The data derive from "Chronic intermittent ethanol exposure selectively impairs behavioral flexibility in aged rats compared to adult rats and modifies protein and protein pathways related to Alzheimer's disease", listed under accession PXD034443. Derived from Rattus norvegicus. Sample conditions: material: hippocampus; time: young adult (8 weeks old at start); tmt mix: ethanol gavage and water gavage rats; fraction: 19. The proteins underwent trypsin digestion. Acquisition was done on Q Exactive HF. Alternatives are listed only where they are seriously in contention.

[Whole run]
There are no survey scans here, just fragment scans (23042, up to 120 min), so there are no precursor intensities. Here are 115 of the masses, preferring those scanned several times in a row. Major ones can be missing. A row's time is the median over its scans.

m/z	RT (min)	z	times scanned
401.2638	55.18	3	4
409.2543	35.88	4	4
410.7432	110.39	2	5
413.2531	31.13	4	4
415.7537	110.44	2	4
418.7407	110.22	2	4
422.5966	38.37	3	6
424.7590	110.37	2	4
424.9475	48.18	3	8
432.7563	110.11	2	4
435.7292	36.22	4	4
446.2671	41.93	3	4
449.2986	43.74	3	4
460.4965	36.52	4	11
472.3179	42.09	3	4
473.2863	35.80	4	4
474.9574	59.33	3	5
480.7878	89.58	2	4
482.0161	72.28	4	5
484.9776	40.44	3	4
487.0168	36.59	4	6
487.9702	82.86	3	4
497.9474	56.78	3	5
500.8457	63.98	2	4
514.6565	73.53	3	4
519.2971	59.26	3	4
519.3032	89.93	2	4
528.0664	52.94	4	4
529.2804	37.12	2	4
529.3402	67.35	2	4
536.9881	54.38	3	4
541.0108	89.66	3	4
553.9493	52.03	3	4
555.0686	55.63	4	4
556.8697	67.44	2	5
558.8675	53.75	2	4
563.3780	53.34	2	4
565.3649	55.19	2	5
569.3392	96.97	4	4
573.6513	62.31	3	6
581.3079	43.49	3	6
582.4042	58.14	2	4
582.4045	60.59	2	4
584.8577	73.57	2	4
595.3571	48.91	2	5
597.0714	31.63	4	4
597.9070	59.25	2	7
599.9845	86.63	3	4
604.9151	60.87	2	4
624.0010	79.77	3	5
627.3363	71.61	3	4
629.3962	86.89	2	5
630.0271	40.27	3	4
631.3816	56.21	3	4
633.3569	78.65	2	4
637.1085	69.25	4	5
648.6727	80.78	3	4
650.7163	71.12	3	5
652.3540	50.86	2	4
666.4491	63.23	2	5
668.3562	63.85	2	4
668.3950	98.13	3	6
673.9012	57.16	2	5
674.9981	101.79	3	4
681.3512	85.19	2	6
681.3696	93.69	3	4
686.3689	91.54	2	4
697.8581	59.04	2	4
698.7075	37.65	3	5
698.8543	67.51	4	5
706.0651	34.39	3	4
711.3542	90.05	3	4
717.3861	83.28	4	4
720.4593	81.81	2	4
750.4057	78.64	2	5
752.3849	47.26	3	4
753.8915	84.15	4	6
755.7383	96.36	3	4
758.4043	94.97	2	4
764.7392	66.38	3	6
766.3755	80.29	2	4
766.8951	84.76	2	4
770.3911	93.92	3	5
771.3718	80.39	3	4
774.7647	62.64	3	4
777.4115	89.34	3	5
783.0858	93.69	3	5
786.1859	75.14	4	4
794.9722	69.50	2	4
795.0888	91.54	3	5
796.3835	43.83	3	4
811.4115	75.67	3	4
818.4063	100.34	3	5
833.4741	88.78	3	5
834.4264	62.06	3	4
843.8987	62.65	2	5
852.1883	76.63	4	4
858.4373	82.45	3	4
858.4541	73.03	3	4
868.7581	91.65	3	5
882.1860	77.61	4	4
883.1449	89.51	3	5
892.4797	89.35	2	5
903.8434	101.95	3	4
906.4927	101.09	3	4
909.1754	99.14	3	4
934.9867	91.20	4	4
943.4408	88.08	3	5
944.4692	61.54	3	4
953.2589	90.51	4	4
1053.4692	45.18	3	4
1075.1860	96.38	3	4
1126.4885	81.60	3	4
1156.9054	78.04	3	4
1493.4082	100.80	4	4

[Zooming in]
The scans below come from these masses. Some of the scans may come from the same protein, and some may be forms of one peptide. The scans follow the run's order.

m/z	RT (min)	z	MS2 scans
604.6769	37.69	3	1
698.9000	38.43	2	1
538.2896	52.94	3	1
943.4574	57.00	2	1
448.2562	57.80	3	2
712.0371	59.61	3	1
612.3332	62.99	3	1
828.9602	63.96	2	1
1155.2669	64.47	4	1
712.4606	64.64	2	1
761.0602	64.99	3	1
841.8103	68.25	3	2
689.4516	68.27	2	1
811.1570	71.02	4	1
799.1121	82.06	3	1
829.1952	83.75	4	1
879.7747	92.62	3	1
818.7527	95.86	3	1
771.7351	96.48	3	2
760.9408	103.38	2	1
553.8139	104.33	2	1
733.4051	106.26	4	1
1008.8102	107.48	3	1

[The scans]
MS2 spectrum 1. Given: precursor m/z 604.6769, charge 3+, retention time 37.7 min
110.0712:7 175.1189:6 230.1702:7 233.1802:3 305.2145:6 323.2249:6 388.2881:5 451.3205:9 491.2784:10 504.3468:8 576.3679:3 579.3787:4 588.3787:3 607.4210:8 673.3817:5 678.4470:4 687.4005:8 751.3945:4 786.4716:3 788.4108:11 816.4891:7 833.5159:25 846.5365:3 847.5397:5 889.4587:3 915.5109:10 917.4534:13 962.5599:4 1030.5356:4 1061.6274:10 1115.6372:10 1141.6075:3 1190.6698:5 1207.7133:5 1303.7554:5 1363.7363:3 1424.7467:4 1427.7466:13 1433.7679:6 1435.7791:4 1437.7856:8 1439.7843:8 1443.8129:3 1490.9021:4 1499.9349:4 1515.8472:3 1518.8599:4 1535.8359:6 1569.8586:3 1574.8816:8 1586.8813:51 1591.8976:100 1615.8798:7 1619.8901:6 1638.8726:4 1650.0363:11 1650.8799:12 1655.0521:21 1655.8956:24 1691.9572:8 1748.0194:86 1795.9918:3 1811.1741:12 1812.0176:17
Ranked matches:
#1 [+304.2071]-GM[+15.9949]IEVEPEK[+304.2071]R - fairly high, 90%
Protein: Serine/threonine-protein kinase BRSK1 (Brsk1, B2DD29)
Marked peaks: y1 = 175.1189; y2 = 607.4210; y4 = 833.5159; y5 = 962.5599; y6 = 1061.6274; y7 = 1190.6698; y8 = 1303.7554; b4 = 751.3945; y4-NH3 = 816.4891; y9-NH3 = 1433.7679; b4-CH4SO = 687.4005; b5-CH4SO = 786.4716; b6-CH4SO = 915.5109; b8-CH4SO = 1141.6075; b9-H2O = 1619.8901; precursor = 1812.0176; tag ion = 305.2145

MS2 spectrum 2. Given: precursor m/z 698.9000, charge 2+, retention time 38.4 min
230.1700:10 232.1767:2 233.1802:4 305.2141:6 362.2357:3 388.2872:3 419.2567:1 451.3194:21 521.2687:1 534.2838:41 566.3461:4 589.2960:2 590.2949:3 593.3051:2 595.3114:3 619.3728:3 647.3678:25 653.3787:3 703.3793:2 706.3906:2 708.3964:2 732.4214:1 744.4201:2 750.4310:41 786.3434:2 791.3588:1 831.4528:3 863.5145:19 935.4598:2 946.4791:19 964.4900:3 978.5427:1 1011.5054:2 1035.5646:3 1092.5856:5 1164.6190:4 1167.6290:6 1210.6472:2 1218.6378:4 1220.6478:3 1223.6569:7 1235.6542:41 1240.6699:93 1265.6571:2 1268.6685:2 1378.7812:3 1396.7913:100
Ranked matches:
#1 [+304.2071]-GGDLPSDK[+304.2071] - high, 99%
Protein: Neurofascin (Nfasc, P97685)
Marked peaks: y1 = 451.3194; y2 = 566.3461; y3 = 653.3787; y4 = 750.4310; y5 = 863.5145; y6 = 978.5427; y7 = 1035.5646; b1 = 362.2357; b2 = 419.2567; b3 = 534.2838; b4 = 647.3678; b5 = 744.4201; b6 = 831.4528; b7 = 946.4791; y4-H2O = 732.4214; a4 = 619.3728; precursor = 1396.7913; tag ion = 305.2141

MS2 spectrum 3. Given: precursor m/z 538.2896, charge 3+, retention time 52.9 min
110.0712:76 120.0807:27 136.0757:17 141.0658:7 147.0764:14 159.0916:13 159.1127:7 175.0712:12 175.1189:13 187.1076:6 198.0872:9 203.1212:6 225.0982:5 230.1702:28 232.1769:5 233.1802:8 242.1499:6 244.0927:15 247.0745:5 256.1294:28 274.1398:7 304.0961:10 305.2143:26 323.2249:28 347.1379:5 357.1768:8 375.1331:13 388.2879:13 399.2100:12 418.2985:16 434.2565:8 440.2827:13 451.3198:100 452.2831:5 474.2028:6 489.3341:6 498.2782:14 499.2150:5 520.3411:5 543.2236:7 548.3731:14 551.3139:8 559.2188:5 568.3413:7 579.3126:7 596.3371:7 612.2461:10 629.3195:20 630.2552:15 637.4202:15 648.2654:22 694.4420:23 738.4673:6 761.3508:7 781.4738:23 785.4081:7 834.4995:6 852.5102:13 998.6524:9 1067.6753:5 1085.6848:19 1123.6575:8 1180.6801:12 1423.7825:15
Ranked matches:
#1 SSVMDGAIASGVSK[+304.2071] - high, 99%
Protein: WD repeat domain 20 (Wdr20, A0A8I6A891)
Marked peaks: y1 = 451.3198; y3 = 637.4202; y4 = 694.4420; y5 = 781.4738; y6 = 852.5102; b2 = 175.0712; b3 = 274.1398; b7 = 648.2654; b8 = 761.3508; y2-H2O = 520.3411; y6-H2O = 834.4995; b3-H2O = 256.1294; b6-H2O = 559.2188; b7-H2O = 630.2552; a2 = 147.0764; internal GAI = 242.1499; internal DGA = 244.0927; internal MDG = 304.0961; internal DGAI = 357.1768; internal MDGA = 375.1331; tag ion = 305.2143

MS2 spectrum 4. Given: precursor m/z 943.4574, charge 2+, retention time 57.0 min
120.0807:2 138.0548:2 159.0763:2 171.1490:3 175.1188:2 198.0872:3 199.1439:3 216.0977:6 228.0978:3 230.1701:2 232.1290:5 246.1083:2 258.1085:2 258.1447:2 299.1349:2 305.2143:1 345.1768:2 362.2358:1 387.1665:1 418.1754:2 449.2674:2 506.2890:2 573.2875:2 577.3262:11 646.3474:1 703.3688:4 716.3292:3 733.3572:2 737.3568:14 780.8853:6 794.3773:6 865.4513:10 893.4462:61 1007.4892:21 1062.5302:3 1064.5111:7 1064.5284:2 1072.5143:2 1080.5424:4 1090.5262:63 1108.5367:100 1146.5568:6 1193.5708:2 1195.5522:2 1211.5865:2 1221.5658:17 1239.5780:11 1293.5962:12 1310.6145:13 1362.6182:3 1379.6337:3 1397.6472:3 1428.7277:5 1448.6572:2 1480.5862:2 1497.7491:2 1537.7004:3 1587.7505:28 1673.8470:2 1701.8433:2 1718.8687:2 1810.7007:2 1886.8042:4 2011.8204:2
Ranked matches:
#1 [+304.2071]-GSGAC[+57.0215]GVNTMASSAVVN - high, 99%
Protein: Cathepsin F (Ctsf, Q499S6)
Marked peaks: y2 = 232.1290; b1 = 362.2358; b2 = 449.2674; b3 = 506.2890; b4 = 577.3262; b5 = 737.3568; b6 = 794.3773; b7 = 893.4462; b8 = 1007.4892; b9 = 1108.5367; b10 = 1239.5780; b11 = 1310.6145; b12 = 1397.6472; y14-H2O = 1362.6182; b9-H2O = 1090.5262; b10-H2O = 1221.5658; b11-NH3 = 1293.5962; b12-H2O = 1379.6337; b14-H2O = 1537.7004; a7 = 865.4513; a9 = 1080.5424; a10 = 1211.5865; internal AS = 159.0763; internal VV-CO = 171.1490; internal NT-H2O = 198.0872; internal VV = 199.1439; internal NT = 216.0977; internal ASS-H2O = 228.0978; internal ASS = 246.1083; internal SAV = 258.1447; internal SSAV = 345.1768; internal NTMA = 418.1754; tag ion = 305.2143

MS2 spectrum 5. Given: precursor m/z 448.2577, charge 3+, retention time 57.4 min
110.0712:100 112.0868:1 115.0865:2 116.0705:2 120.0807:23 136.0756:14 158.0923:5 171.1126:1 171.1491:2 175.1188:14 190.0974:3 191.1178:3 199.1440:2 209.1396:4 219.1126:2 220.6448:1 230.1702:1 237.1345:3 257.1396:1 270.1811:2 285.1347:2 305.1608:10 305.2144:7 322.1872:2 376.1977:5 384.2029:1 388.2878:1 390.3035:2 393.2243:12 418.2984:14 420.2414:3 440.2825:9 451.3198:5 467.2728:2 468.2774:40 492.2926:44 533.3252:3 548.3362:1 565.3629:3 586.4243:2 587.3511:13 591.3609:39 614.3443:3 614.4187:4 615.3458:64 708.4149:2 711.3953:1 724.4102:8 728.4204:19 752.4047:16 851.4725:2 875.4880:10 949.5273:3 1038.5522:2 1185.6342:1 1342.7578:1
Ranked matches:
#1 [+304.2071]-YFHVVAFR - high, 99%
Protein: PiggyBac transposable element derived 5 (Pgbd5, D3ZSZ4)
Marked peaks: y1 = 175.1188; y2 = 322.1872; y3 = 393.2243; y4 = 492.2926; y5 = 591.3609; y6 = 728.4204; y7 = 875.4880; b1 = 468.2774; b2 = 615.3458; b3 = 752.4047; b4 = 851.4725; y1-NH3 = 158.0923; y2-NH3 = 305.1608; y3-NH3 = 376.1977; y6-NH3 = 711.3953; a1 = 440.2825; a2 = 587.3511; a3 = 724.4102; precursor = 1342.7578; internal VA = 171.1126; internal VV-CO = 171.1491; internal AF-CO = 191.1178; internal VV = 199.1440; internal HV-CO = 209.1396; internal AF = 219.1126; internal HV = 237.1345; internal FH-CO = 257.1396; internal VVA = 270.1811; internal FH = 285.1347; internal FHV = 384.2029; immonium H = 110.0712; immonium R-NH3 = 112.0868; immonium F = 120.0807; immonium Y = 136.0756; tag ion = 305.2144

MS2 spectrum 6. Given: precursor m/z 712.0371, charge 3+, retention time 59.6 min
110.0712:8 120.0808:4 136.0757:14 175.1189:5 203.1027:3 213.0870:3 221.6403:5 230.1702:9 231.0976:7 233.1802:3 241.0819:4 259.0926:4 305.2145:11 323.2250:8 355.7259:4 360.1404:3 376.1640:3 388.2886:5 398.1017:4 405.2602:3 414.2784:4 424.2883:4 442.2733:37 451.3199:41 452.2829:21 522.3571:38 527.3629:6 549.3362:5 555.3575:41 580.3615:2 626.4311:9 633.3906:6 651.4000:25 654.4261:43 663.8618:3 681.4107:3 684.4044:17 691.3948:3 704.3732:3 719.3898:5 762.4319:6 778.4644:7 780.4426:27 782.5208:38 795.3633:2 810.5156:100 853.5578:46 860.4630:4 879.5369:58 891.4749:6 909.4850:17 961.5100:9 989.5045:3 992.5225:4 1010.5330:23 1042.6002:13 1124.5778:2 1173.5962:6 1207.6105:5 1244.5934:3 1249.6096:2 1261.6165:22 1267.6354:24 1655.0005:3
Ranked matches:
#1 [+304.2071]-HLVGVC[+47.9847]YTEEEAK[+304.2071] - fairly high, 90%
Protein: Cytochrome c-1 (Cyc1, D3ZFQ8)
Marked peaks: y1 = 451.3199; y2 = 522.3571; y3 = 651.4000; y4 = 780.4426; y5 = 909.4850; y6 = 1010.5330; y7 = 1173.5962; b1 = 442.2733; b1++ = 221.6403; b2 = 555.3575; b3 = 654.4261; b5 = 810.5156; b6 = 961.5100; b7 = 1124.5778; y3-H2O = 633.3906; y4-H2O = 762.4319; y5-H2O = 891.4749; y6-H2O = 992.5225; b8-H2O = 1207.6105; a1 = 414.2784; a2 = 527.3629; a3 = 626.4311; a5 = 782.5208; internal TE-CO = 203.1027; internal TE-H2O = 213.0870; internal TE = 231.0976; internal EE-H2O = 241.0819; internal EE = 259.0926; internal TEE = 360.1404; immonium H = 110.0712; immonium Y = 136.0757; tag ion = 305.2145

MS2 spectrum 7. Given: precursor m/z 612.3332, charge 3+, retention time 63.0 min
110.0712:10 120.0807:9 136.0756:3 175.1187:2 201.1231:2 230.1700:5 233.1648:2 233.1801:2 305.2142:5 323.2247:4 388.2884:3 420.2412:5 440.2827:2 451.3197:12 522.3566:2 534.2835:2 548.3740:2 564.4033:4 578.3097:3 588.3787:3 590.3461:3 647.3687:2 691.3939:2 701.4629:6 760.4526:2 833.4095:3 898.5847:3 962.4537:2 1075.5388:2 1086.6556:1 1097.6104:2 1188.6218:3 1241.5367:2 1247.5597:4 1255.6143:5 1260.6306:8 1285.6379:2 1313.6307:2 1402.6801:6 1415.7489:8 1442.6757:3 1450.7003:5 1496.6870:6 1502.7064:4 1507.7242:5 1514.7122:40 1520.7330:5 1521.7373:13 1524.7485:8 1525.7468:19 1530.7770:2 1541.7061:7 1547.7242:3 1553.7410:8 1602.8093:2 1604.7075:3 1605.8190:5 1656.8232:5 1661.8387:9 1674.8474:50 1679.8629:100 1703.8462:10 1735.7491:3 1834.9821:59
Ranked matches:
#1 [+304.2071]-DNILIEC[+57.0215]EAK[+304.2071], carrying a sodium ion in place of a proton (+21.982 Da) at an undetermined site - low, 40%
#2 something else - low, 60%
Protein: Neurofascin (Nfasc, P97685), if the peptide is right
Marked peaks: y1 = 451.3197; y2 = 522.3566; y4 = 833.4095; y5 = 962.4537; y6 = 1075.5388; y7 = 1188.6218; y9 = 1415.7489; b1 = 420.2412; b2 = 534.2835; b3 = 647.3687; b4 = 760.4526; b8 = 1313.6307; a8 = 1285.6379; precursor = 1834.9821; tag ion = 305.2142

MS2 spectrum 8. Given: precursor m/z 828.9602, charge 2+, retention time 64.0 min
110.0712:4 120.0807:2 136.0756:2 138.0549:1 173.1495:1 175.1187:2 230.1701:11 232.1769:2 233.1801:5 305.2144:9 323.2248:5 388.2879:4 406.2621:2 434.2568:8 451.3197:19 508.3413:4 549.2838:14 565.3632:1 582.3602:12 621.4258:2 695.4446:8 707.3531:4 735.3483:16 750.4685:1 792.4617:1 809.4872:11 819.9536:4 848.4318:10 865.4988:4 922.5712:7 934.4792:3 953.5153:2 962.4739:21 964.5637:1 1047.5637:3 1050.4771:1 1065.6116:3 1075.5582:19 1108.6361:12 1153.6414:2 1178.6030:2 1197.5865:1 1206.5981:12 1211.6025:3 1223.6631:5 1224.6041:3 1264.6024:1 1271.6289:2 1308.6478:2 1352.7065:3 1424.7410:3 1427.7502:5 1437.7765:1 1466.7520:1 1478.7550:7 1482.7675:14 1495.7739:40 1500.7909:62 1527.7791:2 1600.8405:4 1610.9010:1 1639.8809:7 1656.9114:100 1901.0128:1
Ranked matches:
#1 [+304.2071]-EDGELNLMK[+304.2071] - high, 99%
Protein: FACT complex subunit (Supt16h, D4A4J0)
Marked peaks: y1 = 451.3197; y2 = 582.3602; y3 = 695.4446; y4 = 809.4872; y5 = 922.5712; y7 = 1108.6361; y8 = 1223.6631; b1 = 434.2568; b2 = 549.2838; b4 = 735.3483; b5 = 848.4318; b6 = 962.4739; b7 = 1075.5582; b8 = 1206.5981; y4-NH3 = 792.4617; a1 = 406.2621; a4 = 707.3531; a6 = 934.4792; a7 = 1047.5637; a8 = 1178.6030; precursor-H2O++ = 819.9536; precursor = 1656.9114; tag ion = 305.2144

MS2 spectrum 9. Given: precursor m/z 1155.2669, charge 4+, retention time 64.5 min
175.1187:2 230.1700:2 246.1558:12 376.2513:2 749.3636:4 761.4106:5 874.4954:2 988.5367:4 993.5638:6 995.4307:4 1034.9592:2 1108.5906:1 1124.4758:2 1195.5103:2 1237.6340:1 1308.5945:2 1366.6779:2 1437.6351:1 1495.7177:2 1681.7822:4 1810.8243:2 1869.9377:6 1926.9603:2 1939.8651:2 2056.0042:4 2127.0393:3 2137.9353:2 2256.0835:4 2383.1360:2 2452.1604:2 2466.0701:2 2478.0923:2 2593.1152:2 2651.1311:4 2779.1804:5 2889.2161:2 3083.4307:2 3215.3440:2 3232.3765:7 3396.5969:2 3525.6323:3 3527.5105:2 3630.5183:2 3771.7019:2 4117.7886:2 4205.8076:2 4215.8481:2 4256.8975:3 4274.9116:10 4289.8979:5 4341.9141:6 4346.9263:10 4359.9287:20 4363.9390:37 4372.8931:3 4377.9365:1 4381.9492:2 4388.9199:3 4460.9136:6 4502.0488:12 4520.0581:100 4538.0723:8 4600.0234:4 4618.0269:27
Ranked matches:
#1 [+304.2071]-AAAQDINPADDPNNQGEDEFEEAEQVREENLPEESEER - low, 60%
#2 something else - low, 40%
Protein: Golgi integral membrane protein 4 (Golim4, Q5BJK8), if the peptide is right
Marked peaks: y1 = 175.1187; y20 = 2478.0923; y21 = 2593.1152; y23 = 2779.1804; y27 = 3232.3765; y31 = 3630.5183; b1 = 376.2513; b5 = 761.4106; b6 = 874.4954; b7 = 988.5367; y24-H2O = 2889.2161; y27-NH3 = 3215.3440; precursor = 4618.0269

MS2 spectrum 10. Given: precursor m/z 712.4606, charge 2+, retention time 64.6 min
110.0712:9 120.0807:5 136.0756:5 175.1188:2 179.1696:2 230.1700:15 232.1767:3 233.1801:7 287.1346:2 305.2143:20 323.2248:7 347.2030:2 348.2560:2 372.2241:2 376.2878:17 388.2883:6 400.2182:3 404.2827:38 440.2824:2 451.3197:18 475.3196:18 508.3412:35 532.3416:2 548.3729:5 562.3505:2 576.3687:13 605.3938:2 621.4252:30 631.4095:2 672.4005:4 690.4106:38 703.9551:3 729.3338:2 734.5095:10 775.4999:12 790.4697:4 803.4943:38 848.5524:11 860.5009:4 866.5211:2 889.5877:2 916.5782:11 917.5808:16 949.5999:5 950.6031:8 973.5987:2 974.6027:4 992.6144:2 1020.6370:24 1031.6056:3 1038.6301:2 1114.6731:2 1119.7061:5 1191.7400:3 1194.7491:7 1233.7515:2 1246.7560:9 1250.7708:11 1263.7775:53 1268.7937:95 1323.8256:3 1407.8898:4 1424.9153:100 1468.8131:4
Ranked matches:
#1 [+304.2071]-VATNILGK[+304.2071] - high, 99%
Protein: Neurofascin (Nfasc, P97685)
Marked peaks: y1 = 451.3197; y2 = 508.3412; y3 = 621.4252; y4 = 734.5095; y5 = 848.5524; y6 = 949.5999; y7 = 1020.6370; b1 = 404.2827; b2 = 475.3196; b3 = 576.3687; b4 = 690.4106; b5 = 803.4943; b6 = 916.5782; b7 = 973.5987; b4-H2O = 672.4005; a1 = 376.2878; a3 = 548.3729; a5 = 775.4999; internal ATN = 287.1346; internal ATNI = 400.2182; tag ion = 305.2143

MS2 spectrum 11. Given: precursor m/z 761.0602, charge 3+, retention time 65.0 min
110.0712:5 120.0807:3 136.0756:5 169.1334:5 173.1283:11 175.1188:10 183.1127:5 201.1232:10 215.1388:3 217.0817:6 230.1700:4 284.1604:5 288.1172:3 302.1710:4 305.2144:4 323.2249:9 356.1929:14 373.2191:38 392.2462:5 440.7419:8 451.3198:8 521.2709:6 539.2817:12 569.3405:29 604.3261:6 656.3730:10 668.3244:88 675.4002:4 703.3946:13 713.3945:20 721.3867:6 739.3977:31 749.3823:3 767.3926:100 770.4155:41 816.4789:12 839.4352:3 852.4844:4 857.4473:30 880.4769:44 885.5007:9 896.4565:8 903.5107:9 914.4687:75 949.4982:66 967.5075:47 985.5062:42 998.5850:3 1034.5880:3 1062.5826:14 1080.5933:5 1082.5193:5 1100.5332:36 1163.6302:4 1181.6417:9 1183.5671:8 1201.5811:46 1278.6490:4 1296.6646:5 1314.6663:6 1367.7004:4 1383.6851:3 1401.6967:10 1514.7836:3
Ranked matches:
#1 [+304.2071]-SM[+15.9949]EVLSITDAGSGGSPVPTR - high, 99%
Protein: Serine/threonine-protein kinase BRSK1 (Brsk1, B2DD29)
Marked peaks: y1 = 175.1188; y3 = 373.2191; y5 = 569.3405; y6 = 656.3730; y7 = 713.3945; y8 = 770.4155; y9 = 857.4473; y10 = 914.4687; y11 = 985.5062; y12 = 1100.5332; y13 = 1201.5811; y14 = 1314.6663; y15 = 1401.6967; y16 = 1514.7836; b1 = 392.2462; b2 = 539.2817; b3 = 668.3244; b4 = 767.3926; b5 = 880.4769; b6 = 967.5075; b7 = 1080.5933; b8 = 1181.6417; b9 = 1296.6646; b10 = 1367.7004; y3-NH3 = 356.1929; y9-H2O = 839.4352; y10-H2O = 896.4565; y12-H2O = 1082.5193; y13-H2O = 1183.5671; y15-H2O = 1383.6851; b2-H2O = 521.2709; b3-CH4SO = 604.3261; b4-CH4SO = 703.3946; b4-H2O = 749.3823; b5-CH4SO = 816.4789; b6-CH4SO = 903.5107; b6-H2O = 949.4982; b7-H2O = 1062.5826; b8-H2O = 1163.6302; b9-H2O = 1278.6490; a4 = 739.3977; a5 = 852.4844; internal LS-CO = 173.1283; internal LS-H2O = 183.1127; internal LS = 201.1232; internal IT = 215.1388; internal TD = 217.0817; internal SPV = 284.1604; internal TDA = 288.1172; internal SIT = 302.1710; tag ion = 305.2144

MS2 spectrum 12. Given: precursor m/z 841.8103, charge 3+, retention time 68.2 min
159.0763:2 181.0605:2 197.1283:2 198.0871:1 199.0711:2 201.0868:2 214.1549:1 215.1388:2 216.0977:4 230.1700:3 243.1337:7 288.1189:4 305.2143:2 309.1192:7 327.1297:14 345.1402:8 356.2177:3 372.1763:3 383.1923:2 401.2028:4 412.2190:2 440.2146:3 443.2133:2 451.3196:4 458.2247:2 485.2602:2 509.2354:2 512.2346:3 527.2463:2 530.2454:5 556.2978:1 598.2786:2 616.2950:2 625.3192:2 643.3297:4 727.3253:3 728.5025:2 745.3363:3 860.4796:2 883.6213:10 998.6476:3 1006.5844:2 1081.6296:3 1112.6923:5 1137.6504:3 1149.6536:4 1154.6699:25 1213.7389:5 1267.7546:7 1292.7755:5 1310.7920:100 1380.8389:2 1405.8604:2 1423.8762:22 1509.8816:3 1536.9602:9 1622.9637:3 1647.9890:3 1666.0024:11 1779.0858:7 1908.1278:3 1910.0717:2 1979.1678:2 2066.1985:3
Ranked matches:
#1 ESQISAEIELLPTNDK[+304.2071]K[+304.2071] - high, 99%
Protein: AP-2 complex subunit mu (Ap2m1, P84092)
Marked peaks: y1 = 451.3196; y2 = 883.6213; y3 = 998.6476; y4 = 1112.6923; y5 = 1213.7389; y6 = 1310.7920; y7 = 1423.8762; y8 = 1536.9602; y9 = 1666.0024; y10 = 1779.0858; y11 = 1908.1278; y12 = 1979.1678; y13 = 2066.1985; b3 = 345.1402; b4 = 458.2247; b6 = 616.2950; b7 = 745.3363; y6-H2O = 1292.7755; y7-H2O = 1405.8604; y9-H2O = 1647.9890; y14-NH3++ = 1081.6296; b2-H2O = 199.0711; b3-H2O = 327.1297; b4-H2O = 440.2146; b5-H2O = 527.2463; b6-H2O = 598.2786; b7-H2O = 727.3253; internal SA = 159.0763; internal SQ-H2O = 198.0871; internal AE = 201.0868; internal EI-CO = 215.1388; internal SQ = 216.0977; internal EI = 243.1337; internal SAE = 288.1189; internal IEL = 356.2177; internal EIE = 372.1763; internal ISAE = 401.2028; internal AEIE = 443.2133; internal EIEL = 485.2602; internal PTNDK[+304.2071] = 860.4796; tag ion = 305.2143

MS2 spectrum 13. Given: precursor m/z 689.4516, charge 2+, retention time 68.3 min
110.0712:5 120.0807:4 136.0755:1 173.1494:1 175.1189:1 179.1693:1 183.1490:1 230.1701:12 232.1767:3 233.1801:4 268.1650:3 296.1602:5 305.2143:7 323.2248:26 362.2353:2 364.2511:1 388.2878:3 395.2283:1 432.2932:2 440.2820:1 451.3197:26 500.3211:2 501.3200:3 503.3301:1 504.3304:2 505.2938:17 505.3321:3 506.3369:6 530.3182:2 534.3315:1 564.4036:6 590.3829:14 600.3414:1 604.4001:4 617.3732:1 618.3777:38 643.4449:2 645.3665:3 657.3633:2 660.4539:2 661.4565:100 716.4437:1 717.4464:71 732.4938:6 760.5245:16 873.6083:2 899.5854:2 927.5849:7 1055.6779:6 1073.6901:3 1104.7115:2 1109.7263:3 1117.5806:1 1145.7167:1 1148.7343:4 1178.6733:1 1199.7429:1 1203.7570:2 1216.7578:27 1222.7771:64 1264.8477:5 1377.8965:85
Ranked matches: unidentified

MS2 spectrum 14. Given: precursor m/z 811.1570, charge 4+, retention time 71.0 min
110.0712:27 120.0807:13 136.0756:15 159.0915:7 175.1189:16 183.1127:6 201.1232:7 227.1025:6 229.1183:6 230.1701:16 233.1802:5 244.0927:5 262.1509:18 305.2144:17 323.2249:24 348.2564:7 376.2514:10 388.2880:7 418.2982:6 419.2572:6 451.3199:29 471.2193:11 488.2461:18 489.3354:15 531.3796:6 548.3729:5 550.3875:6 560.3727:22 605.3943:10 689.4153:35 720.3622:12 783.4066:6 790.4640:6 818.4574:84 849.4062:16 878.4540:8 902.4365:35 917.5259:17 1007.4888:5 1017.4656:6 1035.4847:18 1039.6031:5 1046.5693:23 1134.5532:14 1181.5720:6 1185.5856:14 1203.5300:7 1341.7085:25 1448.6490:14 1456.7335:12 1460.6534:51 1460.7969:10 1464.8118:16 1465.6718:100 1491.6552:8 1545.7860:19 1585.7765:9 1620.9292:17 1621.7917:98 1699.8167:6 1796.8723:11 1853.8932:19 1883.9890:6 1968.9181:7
Ranked matches:
#1 [+304.2071]-ALAEEVEVQDGPNEDGNMFMRPGK[+304.2071] - high, 98%
Protein: Cytochrome c-1 (Cyc1, D3ZFQ8)
Marked peaks: y1 = 451.3199; y3 = 605.3943; y6 = 1039.6031; y9 = 1341.7085; y10 = 1456.7335; y11 = 1585.7765; y12 = 1699.8167; y13 = 1796.8723; y14 = 1853.8932; y15 = 1968.9181; b1 = 376.2514; b2 = 489.3354; b3 = 560.3727; b4 = 689.4153; b5 = 818.4574; b6 = 917.5259; b7 = 1046.5693; y10-NH3++ = 720.3622; a1 = 348.2564; a5 = 790.4640; immonium F = 120.0807; tag ion = 305.2144

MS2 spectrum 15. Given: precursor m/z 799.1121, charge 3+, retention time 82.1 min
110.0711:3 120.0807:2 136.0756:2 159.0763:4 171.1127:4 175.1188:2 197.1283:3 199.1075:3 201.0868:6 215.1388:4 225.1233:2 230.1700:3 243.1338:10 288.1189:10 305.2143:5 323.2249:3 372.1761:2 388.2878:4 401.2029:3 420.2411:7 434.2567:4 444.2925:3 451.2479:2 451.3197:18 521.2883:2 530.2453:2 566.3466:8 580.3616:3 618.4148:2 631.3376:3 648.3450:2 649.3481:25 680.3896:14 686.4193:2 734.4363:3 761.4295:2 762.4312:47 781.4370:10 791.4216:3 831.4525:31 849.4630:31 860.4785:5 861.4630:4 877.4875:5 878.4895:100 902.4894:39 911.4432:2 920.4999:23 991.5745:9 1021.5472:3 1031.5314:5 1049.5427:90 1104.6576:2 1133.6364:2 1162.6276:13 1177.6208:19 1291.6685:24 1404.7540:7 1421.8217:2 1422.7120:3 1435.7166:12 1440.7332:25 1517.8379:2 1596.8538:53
Ranked matches:
#1 [+304.2071]-ESQISAEIELLPTNDK[+304.2071] - high, 99%
Protein: AP-2 complex subunit mu (Ap2m1, P84092)
Marked peaks: y1 = 451.3197; y2 = 566.3466; y3 = 680.3896; y4 = 781.4370; y5 = 878.4895; y6 = 991.5745; y7 = 1104.6576; b1 = 434.2567; b2 = 521.2883; b3 = 649.3481; b4 = 762.4312; b5 = 849.4630; b6 = 920.4999; b7 = 1049.5427; b8 = 1162.6276; b9 = 1291.6685; b10 = 1404.7540; b11 = 1517.8379; y5-H2O = 860.4785; y5-NH3 = 861.4630; b3-H2O = 631.3376; b5-H2O = 831.4525; b6-H2O = 902.4894; b7-H2O = 1031.5314; a4 = 734.4363; a7 = 1021.5472; internal SA = 159.0763; internal PT-CO = 171.1127; internal PT = 199.1075; internal AE = 201.0868; internal EI-CO = 215.1388; internal EI-H2O = 225.1233; internal EI = 243.1338; internal SAE = 288.1189; internal EIE = 372.1761; internal ISAE = 401.2029; tag ion = 305.2143

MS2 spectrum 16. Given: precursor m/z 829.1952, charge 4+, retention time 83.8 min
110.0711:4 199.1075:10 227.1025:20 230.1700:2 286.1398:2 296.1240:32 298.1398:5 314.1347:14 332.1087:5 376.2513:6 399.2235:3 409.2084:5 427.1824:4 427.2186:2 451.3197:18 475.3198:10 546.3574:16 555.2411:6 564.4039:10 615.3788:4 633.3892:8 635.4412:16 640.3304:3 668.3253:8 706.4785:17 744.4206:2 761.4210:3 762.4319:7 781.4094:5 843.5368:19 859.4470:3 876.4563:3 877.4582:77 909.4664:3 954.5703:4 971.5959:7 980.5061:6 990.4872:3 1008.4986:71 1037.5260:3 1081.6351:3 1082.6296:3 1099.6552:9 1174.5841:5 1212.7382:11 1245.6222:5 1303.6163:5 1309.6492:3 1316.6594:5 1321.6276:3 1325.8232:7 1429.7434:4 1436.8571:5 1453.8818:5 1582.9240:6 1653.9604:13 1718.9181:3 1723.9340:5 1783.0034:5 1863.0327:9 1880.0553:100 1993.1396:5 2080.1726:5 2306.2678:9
Ranked matches:
#1 [+304.2071]-AVASEDMPESLPEAEQLLQQHAAIK[+304.2071] - high, 99%
Protein: Spectrin beta chain (LOC314251, A6HCB4)
Marked peaks: y1 = 451.3197; y2 = 564.4039; y3 = 635.4412; y4 = 706.4785; y5 = 843.5368; y6 = 971.5959; y7 = 1099.6552; y8 = 1212.7382; y9 = 1325.8232; y10 = 1453.8818; y11 = 1582.9240; y12 = 1653.9604; y13 = 1783.0034; y14 = 1880.0553; y15 = 1993.1396; y16 = 2080.1726; y18 = 2306.2678; b1 = 376.2513; b2 = 475.3198; b3 = 546.3574; b4 = 633.3892; b5 = 762.4319; b6 = 877.4582; b7 = 1008.4986; b10 = 1321.6276; y6-NH3 = 954.5703; y7-NH3 = 1082.6296; y10-NH3 = 1436.8571; y14-NH3 = 1863.0327; b4-H2O = 615.3788; b5-H2O = 744.4206; b6-H2O = 859.4470; b7-H2O = 990.4872; b10-H2O = 1303.6163; a7 = 980.5061; internal PE-CO = 199.1075; internal PE = 227.1025; internal PES-H2O = 296.1240; internal PEA = 298.1398; internal PES = 314.1347; internal SED = 332.1087; internal PEAE = 427.1824; internal PESL = 427.2186; internal PEAEQ = 555.2411; internal PEAEQL = 668.3253; immonium H = 110.0711

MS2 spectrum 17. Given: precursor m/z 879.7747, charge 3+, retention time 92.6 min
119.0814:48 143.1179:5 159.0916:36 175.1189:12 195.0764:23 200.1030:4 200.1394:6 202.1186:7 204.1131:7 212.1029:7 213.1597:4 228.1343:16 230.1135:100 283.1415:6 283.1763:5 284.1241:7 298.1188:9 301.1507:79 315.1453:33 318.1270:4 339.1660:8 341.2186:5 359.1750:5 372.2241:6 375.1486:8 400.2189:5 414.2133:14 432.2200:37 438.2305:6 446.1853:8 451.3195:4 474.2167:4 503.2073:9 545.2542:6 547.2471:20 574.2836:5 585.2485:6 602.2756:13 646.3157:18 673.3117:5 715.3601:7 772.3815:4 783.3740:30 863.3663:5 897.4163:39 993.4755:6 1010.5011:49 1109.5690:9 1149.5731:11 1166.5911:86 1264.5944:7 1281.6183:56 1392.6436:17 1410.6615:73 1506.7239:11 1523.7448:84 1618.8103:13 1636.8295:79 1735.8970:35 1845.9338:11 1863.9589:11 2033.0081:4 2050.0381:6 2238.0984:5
Ranked matches:
#1 TQAVGMWQVLLEDGVLNHVDQER - high, 99%
Protein: Rap guanine nucleotide exchange factor 4 (Rapgef4, D3KR63)
Marked peaks: y1 = 175.1189; y3 = 432.2200; y4 = 547.2471; y5 = 646.3157; y6 = 783.3740; y7 = 897.4163; y8 = 1010.5011; y9 = 1109.5690; y10 = 1166.5911; y11 = 1281.6183; y12 = 1410.6615; y13 = 1523.7448; y14 = 1636.8295; y15 = 1735.8970; y16 = 1863.9589; y17 = 2050.0381; y19 = 2238.0984; b2 = 230.1135; b3 = 301.1507; b4 = 400.2189; y3-H2O = 414.2133; y5-NH3++ = 315.1453; y8-NH3 = 993.4755; y10-NH3 = 1149.5731; y11-NH3 = 1264.5944; y12-H2O = 1392.6436; y13-NH3 = 1506.7239; y14-H2O = 1618.8103; y16-H2O = 1845.9338; y17-NH3 = 2033.0081; b2-H2O = 212.1029; b3-H2O = 283.1415; b3-NH3 = 284.1241; a2 = 202.1186; a4 = 372.2241; internal QA = 200.1030; internal QV-CO = 200.1394; internal VL = 213.1597; internal QV = 228.1343; internal MW = 318.1270; internal QVL = 341.2186; internal AVGM = 359.1750; internal GMW = 375.1486; internal MWQ = 446.1853; internal VGMW = 474.2167; internal GMWQ = 503.2073; internal MWQV = 545.2542; immonium W = 159.0916

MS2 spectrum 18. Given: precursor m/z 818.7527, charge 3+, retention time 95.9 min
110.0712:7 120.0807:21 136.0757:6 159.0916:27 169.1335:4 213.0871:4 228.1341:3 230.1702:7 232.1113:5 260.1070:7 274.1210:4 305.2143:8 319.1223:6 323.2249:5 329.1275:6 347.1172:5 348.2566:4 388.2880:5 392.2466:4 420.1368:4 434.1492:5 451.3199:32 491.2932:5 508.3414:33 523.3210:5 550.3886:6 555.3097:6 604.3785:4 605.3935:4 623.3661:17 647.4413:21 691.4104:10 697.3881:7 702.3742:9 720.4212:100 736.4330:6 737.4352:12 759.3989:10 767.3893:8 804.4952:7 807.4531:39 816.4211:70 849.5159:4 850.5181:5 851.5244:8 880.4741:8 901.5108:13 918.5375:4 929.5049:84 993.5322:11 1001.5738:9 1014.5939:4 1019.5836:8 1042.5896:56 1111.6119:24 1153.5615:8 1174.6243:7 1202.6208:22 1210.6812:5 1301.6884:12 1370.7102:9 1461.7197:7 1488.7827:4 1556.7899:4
Ranked matches:
#1 [+304.2071]-SYFGGLLC[+57.0215]VC[+57.0215]WSPDGK[+304.2071] - high, 99%
Protein: WD repeat domain 20 (Wdr20, A0A8I6A891)
Marked peaks: y1 = 451.3199; y2 = 508.3414; y3 = 623.3661; y4 = 720.4212; y5 = 807.4531; y6 = 993.5322; y7 = 1153.5615; b1 = 392.2466; b2 = 555.3097; b3 = 702.3742; b4 = 759.3989; b5 = 816.4211; b6 = 929.5049; b7 = 1042.5896; b8 = 1202.6208; b9 = 1301.6884; b10 = 1461.7197; a6 = 901.5108; a7 = 1014.5939; a8 = 1174.6243; internal PD = 213.0871; internal GGL = 228.1341; internal C[+57.0215]V-CO = 232.1113; internal C[+57.0215]V = 260.1070; internal LC[+57.0215] = 274.1210; internal C[+57.0215]W-CO = 319.1223; internal C[+57.0215]W = 347.1172; internal C[+57.0215]VC[+57.0215] = 420.1368; internal C[+57.0215]WS = 434.1492; immonium F = 120.0807; immonium Y = 136.0757; immonium W = 159.0916; tag ion = 305.2143

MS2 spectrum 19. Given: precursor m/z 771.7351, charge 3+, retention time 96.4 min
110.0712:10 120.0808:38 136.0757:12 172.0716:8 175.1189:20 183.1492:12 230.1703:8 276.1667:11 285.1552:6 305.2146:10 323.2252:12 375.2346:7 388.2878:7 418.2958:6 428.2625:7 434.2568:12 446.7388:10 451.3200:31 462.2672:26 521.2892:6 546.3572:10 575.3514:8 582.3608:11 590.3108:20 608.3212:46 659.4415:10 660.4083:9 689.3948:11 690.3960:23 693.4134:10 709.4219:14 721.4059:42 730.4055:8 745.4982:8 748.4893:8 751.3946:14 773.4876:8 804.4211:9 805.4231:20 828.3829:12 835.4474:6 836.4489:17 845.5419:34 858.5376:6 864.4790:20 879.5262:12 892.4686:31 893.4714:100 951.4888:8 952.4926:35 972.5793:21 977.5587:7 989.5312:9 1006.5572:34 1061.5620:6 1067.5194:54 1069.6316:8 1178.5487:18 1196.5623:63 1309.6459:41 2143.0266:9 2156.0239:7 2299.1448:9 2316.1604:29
Ranked matches:
#1 [+304.2071]-ESSINGLLEDFDNISVTR - high, 99%
Protein: Serine/threonine-protein kinase PAK 5 (Pak5, D4A280)
Marked peaks: y1 = 175.1189; y2 = 276.1667; y3 = 375.2346; y4 = 462.2672; y5 = 575.3514; y6 = 689.3948; y7 = 804.4211; y8 = 951.4888; b1 = 434.2568; b2 = 521.2892; b3 = 608.3212; b4 = 721.4059; b5 = 835.4474; b6 = 892.4686; b3-H2O = 590.3108; a4 = 693.4134; a6 = 864.4790; internal ING = 285.1552; immonium F = 120.0808; tag ion = 305.2146

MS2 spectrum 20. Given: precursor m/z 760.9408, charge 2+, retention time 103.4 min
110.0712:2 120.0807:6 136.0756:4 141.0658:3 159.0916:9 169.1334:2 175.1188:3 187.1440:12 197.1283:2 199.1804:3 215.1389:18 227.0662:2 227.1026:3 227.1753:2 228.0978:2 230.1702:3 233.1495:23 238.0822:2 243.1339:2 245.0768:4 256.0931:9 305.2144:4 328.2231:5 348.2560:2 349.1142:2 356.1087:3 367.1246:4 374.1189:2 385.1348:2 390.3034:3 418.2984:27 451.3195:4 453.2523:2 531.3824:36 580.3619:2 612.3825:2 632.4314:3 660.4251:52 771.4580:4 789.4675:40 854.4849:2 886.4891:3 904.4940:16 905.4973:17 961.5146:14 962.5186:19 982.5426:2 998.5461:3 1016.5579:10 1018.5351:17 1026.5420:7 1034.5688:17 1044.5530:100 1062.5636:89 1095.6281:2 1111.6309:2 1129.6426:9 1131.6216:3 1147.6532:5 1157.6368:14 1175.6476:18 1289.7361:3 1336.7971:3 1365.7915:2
Ranked matches:
#1 [+304.2071]-LLEEDGTIITL - high, 99%
Protein: Par-6 (Partitioning defective 6) homolog beta (C. elegans) (Predicted) (Pard6b, A6JXM9)
Marked peaks: y2 = 233.1495; b1 = 418.2984; b2 = 531.3824; b3 = 660.4251; b4 = 789.4675; b5 = 904.4940; b6 = 961.5146; b7 = 1062.5636; b8 = 1175.6476; y2-H2O = 215.1389; y3-H2O = 328.2231; b4-H2O = 771.4580; b5-H2O = 886.4891; b7-H2O = 1044.5530; b8-H2O = 1157.6368; a1 = 390.3034; a3 = 632.4314; a7 = 1034.5688; a8 = 1147.6532; internal II-CO = 199.1804; internal ED-H2O = 227.0662; internal II = 227.1753; internal LE = 243.1339; internal ED = 245.0768; internal EED-H2O = 356.1087; internal EED = 374.1189; tag ion = 305.2144; b5 isotope = 905.4973

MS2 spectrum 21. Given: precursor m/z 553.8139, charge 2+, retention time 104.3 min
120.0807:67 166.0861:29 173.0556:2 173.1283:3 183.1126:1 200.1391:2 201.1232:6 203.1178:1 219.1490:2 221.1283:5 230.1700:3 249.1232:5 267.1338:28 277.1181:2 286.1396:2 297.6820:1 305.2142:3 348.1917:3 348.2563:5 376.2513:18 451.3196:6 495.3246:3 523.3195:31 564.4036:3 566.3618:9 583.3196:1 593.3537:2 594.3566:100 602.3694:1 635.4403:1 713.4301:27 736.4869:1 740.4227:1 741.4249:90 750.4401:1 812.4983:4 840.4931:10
Ranked matches:
#1 [+304.2071]-AFAFVTF - high, 99%
Protein: TAR DNA-binding protein 43 (Tardbp, A0A8I6GLU8)
Marked peaks: y1 = 166.0861; y2 = 267.1338; b1 = 376.2513; b2 = 523.3195; b3 = 594.3566; b4 = 741.4249; b5 = 840.4931; y2-H2O = 249.1232; y3-H2O = 348.1917; a1 = 348.2563; a2 = 495.3246; a3 = 566.3618; a4 = 713.4301; a5 = 812.4983; internal VT-CO = 173.1283; internal VT-H2O = 183.1126; internal VT = 201.1232; immonium F = 120.0807; tag ion = 305.2142

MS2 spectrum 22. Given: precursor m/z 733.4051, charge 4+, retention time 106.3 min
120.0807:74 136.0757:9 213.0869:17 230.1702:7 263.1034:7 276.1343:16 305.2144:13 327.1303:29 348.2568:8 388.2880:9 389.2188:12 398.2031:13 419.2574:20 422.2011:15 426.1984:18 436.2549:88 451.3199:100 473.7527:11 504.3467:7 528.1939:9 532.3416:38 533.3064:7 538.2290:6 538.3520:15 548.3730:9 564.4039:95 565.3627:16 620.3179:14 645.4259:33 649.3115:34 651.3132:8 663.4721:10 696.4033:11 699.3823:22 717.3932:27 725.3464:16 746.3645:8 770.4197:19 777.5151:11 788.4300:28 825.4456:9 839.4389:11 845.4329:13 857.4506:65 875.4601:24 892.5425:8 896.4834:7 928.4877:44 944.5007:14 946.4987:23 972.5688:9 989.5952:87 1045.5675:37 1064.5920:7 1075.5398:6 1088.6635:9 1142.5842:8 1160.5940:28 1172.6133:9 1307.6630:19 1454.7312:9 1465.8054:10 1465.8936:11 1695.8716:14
Ranked matches:
#1 [+304.2071]-MPPSASAVDFFQLFVPDNVLK[+304.2071] - high, 99%
Protein: PiggyBac transposable element derived 5 (Pgbd5, D3ZSZ4)
Marked peaks: y1 = 451.3199; y2 = 564.4039; y3 = 663.4721; y4 = 777.5151; y5 = 892.5425; y6 = 989.5952; y7 = 1088.6635; b1 = 436.2549; b2 = 533.3064; b4 = 717.3932; b5 = 788.4300; b6 = 875.4601; b7 = 946.4987; b8 = 1045.5675; b9 = 1160.5940; b10 = 1307.6630; b11 = 1454.7312; b13 = 1695.8716; y6-NH3 = 972.5688; b4-H2O = 699.3823; b5-H2O = 770.4197; b6-H2O = 857.4506; b7-H2O = 928.4877; b9-H2O = 1142.5842; precursor++ = 1465.8054; internal PD = 213.0869; internal DF = 263.1034; internal FQ = 276.1343; internal PDN = 327.1303; internal FQL = 389.2188; internal VPDN = 426.1984; internal DFFQ = 538.2290; immonium F = 120.0807; tag ion = 305.2144

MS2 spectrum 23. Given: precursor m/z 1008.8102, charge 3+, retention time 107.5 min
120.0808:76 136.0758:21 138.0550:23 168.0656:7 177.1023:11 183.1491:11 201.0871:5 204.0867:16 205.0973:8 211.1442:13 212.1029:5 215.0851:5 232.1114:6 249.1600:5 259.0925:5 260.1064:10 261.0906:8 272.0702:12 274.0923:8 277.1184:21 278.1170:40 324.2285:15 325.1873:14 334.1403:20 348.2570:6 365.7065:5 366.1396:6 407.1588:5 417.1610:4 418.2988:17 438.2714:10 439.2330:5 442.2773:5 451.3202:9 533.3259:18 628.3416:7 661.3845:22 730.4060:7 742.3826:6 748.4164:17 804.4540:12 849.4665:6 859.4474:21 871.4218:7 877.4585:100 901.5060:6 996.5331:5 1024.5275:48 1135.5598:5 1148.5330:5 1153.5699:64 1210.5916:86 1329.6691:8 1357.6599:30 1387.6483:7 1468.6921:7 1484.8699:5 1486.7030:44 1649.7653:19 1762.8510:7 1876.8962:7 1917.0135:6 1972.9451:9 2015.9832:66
Ranked matches:
#1 [+304.2071]-IDQSEFEGFEYINPLLMSAEEC[+57.0215]V - high, 99%
Protein: Protein kinase C iota type (Prkci, F1M7Y5)
Marked peaks: y2 = 278.1170; y3 = 407.1588; y10 = 1148.5330; b1 = 418.2988; b2 = 533.3259; b3 = 661.3845; b4 = 748.4164; b5 = 877.4585; b6 = 1024.5275; b7 = 1153.5699; b8 = 1210.5916; b9 = 1357.6599; b10 = 1486.7030; b11 = 1649.7653; b12 = 1762.8510; b13 = 1876.8962; y2-H2O = 260.1064; b4-H2O = 730.4060; b5-H2O = 859.4474; b7-H2O = 1135.5598; b10-H2O = 1468.6921; a5 = 849.4665; a6 = 996.5331; a9 = 1329.6691; internal GF-CO = 177.1023; internal PL-CO = 183.1491; internal AE = 201.0871; internal GF = 205.0973; internal PL = 211.1442; internal NP = 212.1029; internal EE = 259.0925; internal EF = 277.1184; internal PLL = 324.2285; internal INP = 325.1873; internal FEG = 334.1403; internal SAEE = 417.1610; internal INPL = 438.2714; immonium F = 120.0808; immonium Y = 136.0758

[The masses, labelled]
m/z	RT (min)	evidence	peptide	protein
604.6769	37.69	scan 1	[+304.2071]-GM[+15.9949]IEVEPEK[+304.2071]R	Brsk1
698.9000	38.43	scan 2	[+304.2071]-GGDLPSDK[+304.2071]	Nfasc
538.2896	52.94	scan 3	SSVMDGAIASGVSK[+304.2071]	Wdr20
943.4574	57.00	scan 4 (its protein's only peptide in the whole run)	[+304.2071]-GSGAC[+57.0215]GVNTMASSAVVN	Ctsf (rests on one peptide)
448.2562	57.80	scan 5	[+304.2071]-YFHVVAFR	Pgbd5
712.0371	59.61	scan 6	[+304.2071]-HLVGVC[+47.9847]YTEEEAK[+304.2071]	Cyc1
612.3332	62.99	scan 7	[+304.2071]-DNILIEC[+57.0215]EAK[+304.2071] plus a sodium ion in place of a proton (+21.982 Da), site not determined (only a guess)	Nfasc, if the peptide is right
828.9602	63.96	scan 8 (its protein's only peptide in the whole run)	[+304.2071]-EDGELNLMK[+304.2071]	Supt16h (rests on one peptide)
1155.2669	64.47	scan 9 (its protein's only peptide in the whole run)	[+304.2071]-AAAQDINPADDPNNQGEDEFEEAEQVREENLPEESEER (uncertain)	Golim4, if the peptide is right (rests on one peptide)
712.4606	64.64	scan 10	[+304.2071]-VATNILGK[+304.2071]	Nfasc
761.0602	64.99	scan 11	[+304.2071]-SM[+15.9949]EVLSITDAGSGGSPVPTR	Brsk1
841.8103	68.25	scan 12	ESQISAEIELLPTNDK[+304.2071]K[+304.2071]	Ap2m1
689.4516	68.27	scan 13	unassigned	-
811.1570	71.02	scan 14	[+304.2071]-ALAEEVEVQDGPNEDGNMFMRPGK[+304.2071]	Cyc1
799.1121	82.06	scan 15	[+304.2071]-ESQISAEIELLPTNDK[+304.2071]	Ap2m1
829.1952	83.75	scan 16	[+304.2071]-AVASEDMPESLPEAEQLLQQHAAIK[+304.2071]	Spectrin beta chain (A6HCB4)
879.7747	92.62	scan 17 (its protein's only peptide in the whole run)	TQAVGMWQVLLEDGVLNHVDQER	Rapgef4 (rests on one peptide)
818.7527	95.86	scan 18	[+304.2071]-SYFGGLLC[+57.0215]VC[+57.0215]WSPDGK[+304.2071]	Wdr20
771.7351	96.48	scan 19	[+304.2071]-ESSINGLLEDFDNISVTR	Pak5
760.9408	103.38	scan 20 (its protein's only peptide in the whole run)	[+304.2071]-LLEEDGTIITL	Pard6b (rests on one peptide)
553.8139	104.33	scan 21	[+304.2071]-AFAFVTF	Tardbp
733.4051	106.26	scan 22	[+304.2071]-MPPSASAVDFFQLFVPDNVLK[+304.2071]	Pgbd5
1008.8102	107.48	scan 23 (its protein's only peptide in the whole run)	[+304.2071]-IDQSEFEGFEYINPLLMSAEEC[+57.0215]V	Prkci (rests on one peptide)

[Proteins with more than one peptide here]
- Scans 1 and 11: 2 peptides of Serine/threonine-protein kinase BRSK1 (Brsk1, B2DD29). These scans cover residues 264-273 and 399-418 of its 778 residues.
- Scans 2 and 10: 2 peptides of Neurofascin (Nfasc, P97685). These scans cover residues 284-291 and 502-509 of its 1240 residues. Scan 7 may belong here too.
- Scans 3 and 18: 2 peptides of WD repeat domain 20 (Wdr20, A0A8I6A891). These scans cover residues 334-349 and 521-534 of its 643 residues.
- Scans 5 and 22: 2 peptides of PiggyBac transposable element derived 5 (Pgbd5, D3ZSZ4). These scans cover residues 115-135 and 213-220 of its 523 residues.
- Scans 6 and 14: 2 peptides of Cytochrome c-1 (Cyc1, D3ZFQ8). These scans cover residues 135-171 of its 326 residues.
- Scans 12 and 15: 2 peptides of AP-2 complex subunit mu (Ap2m1, P84092). These scans cover residues 363-379 of its 435 residues.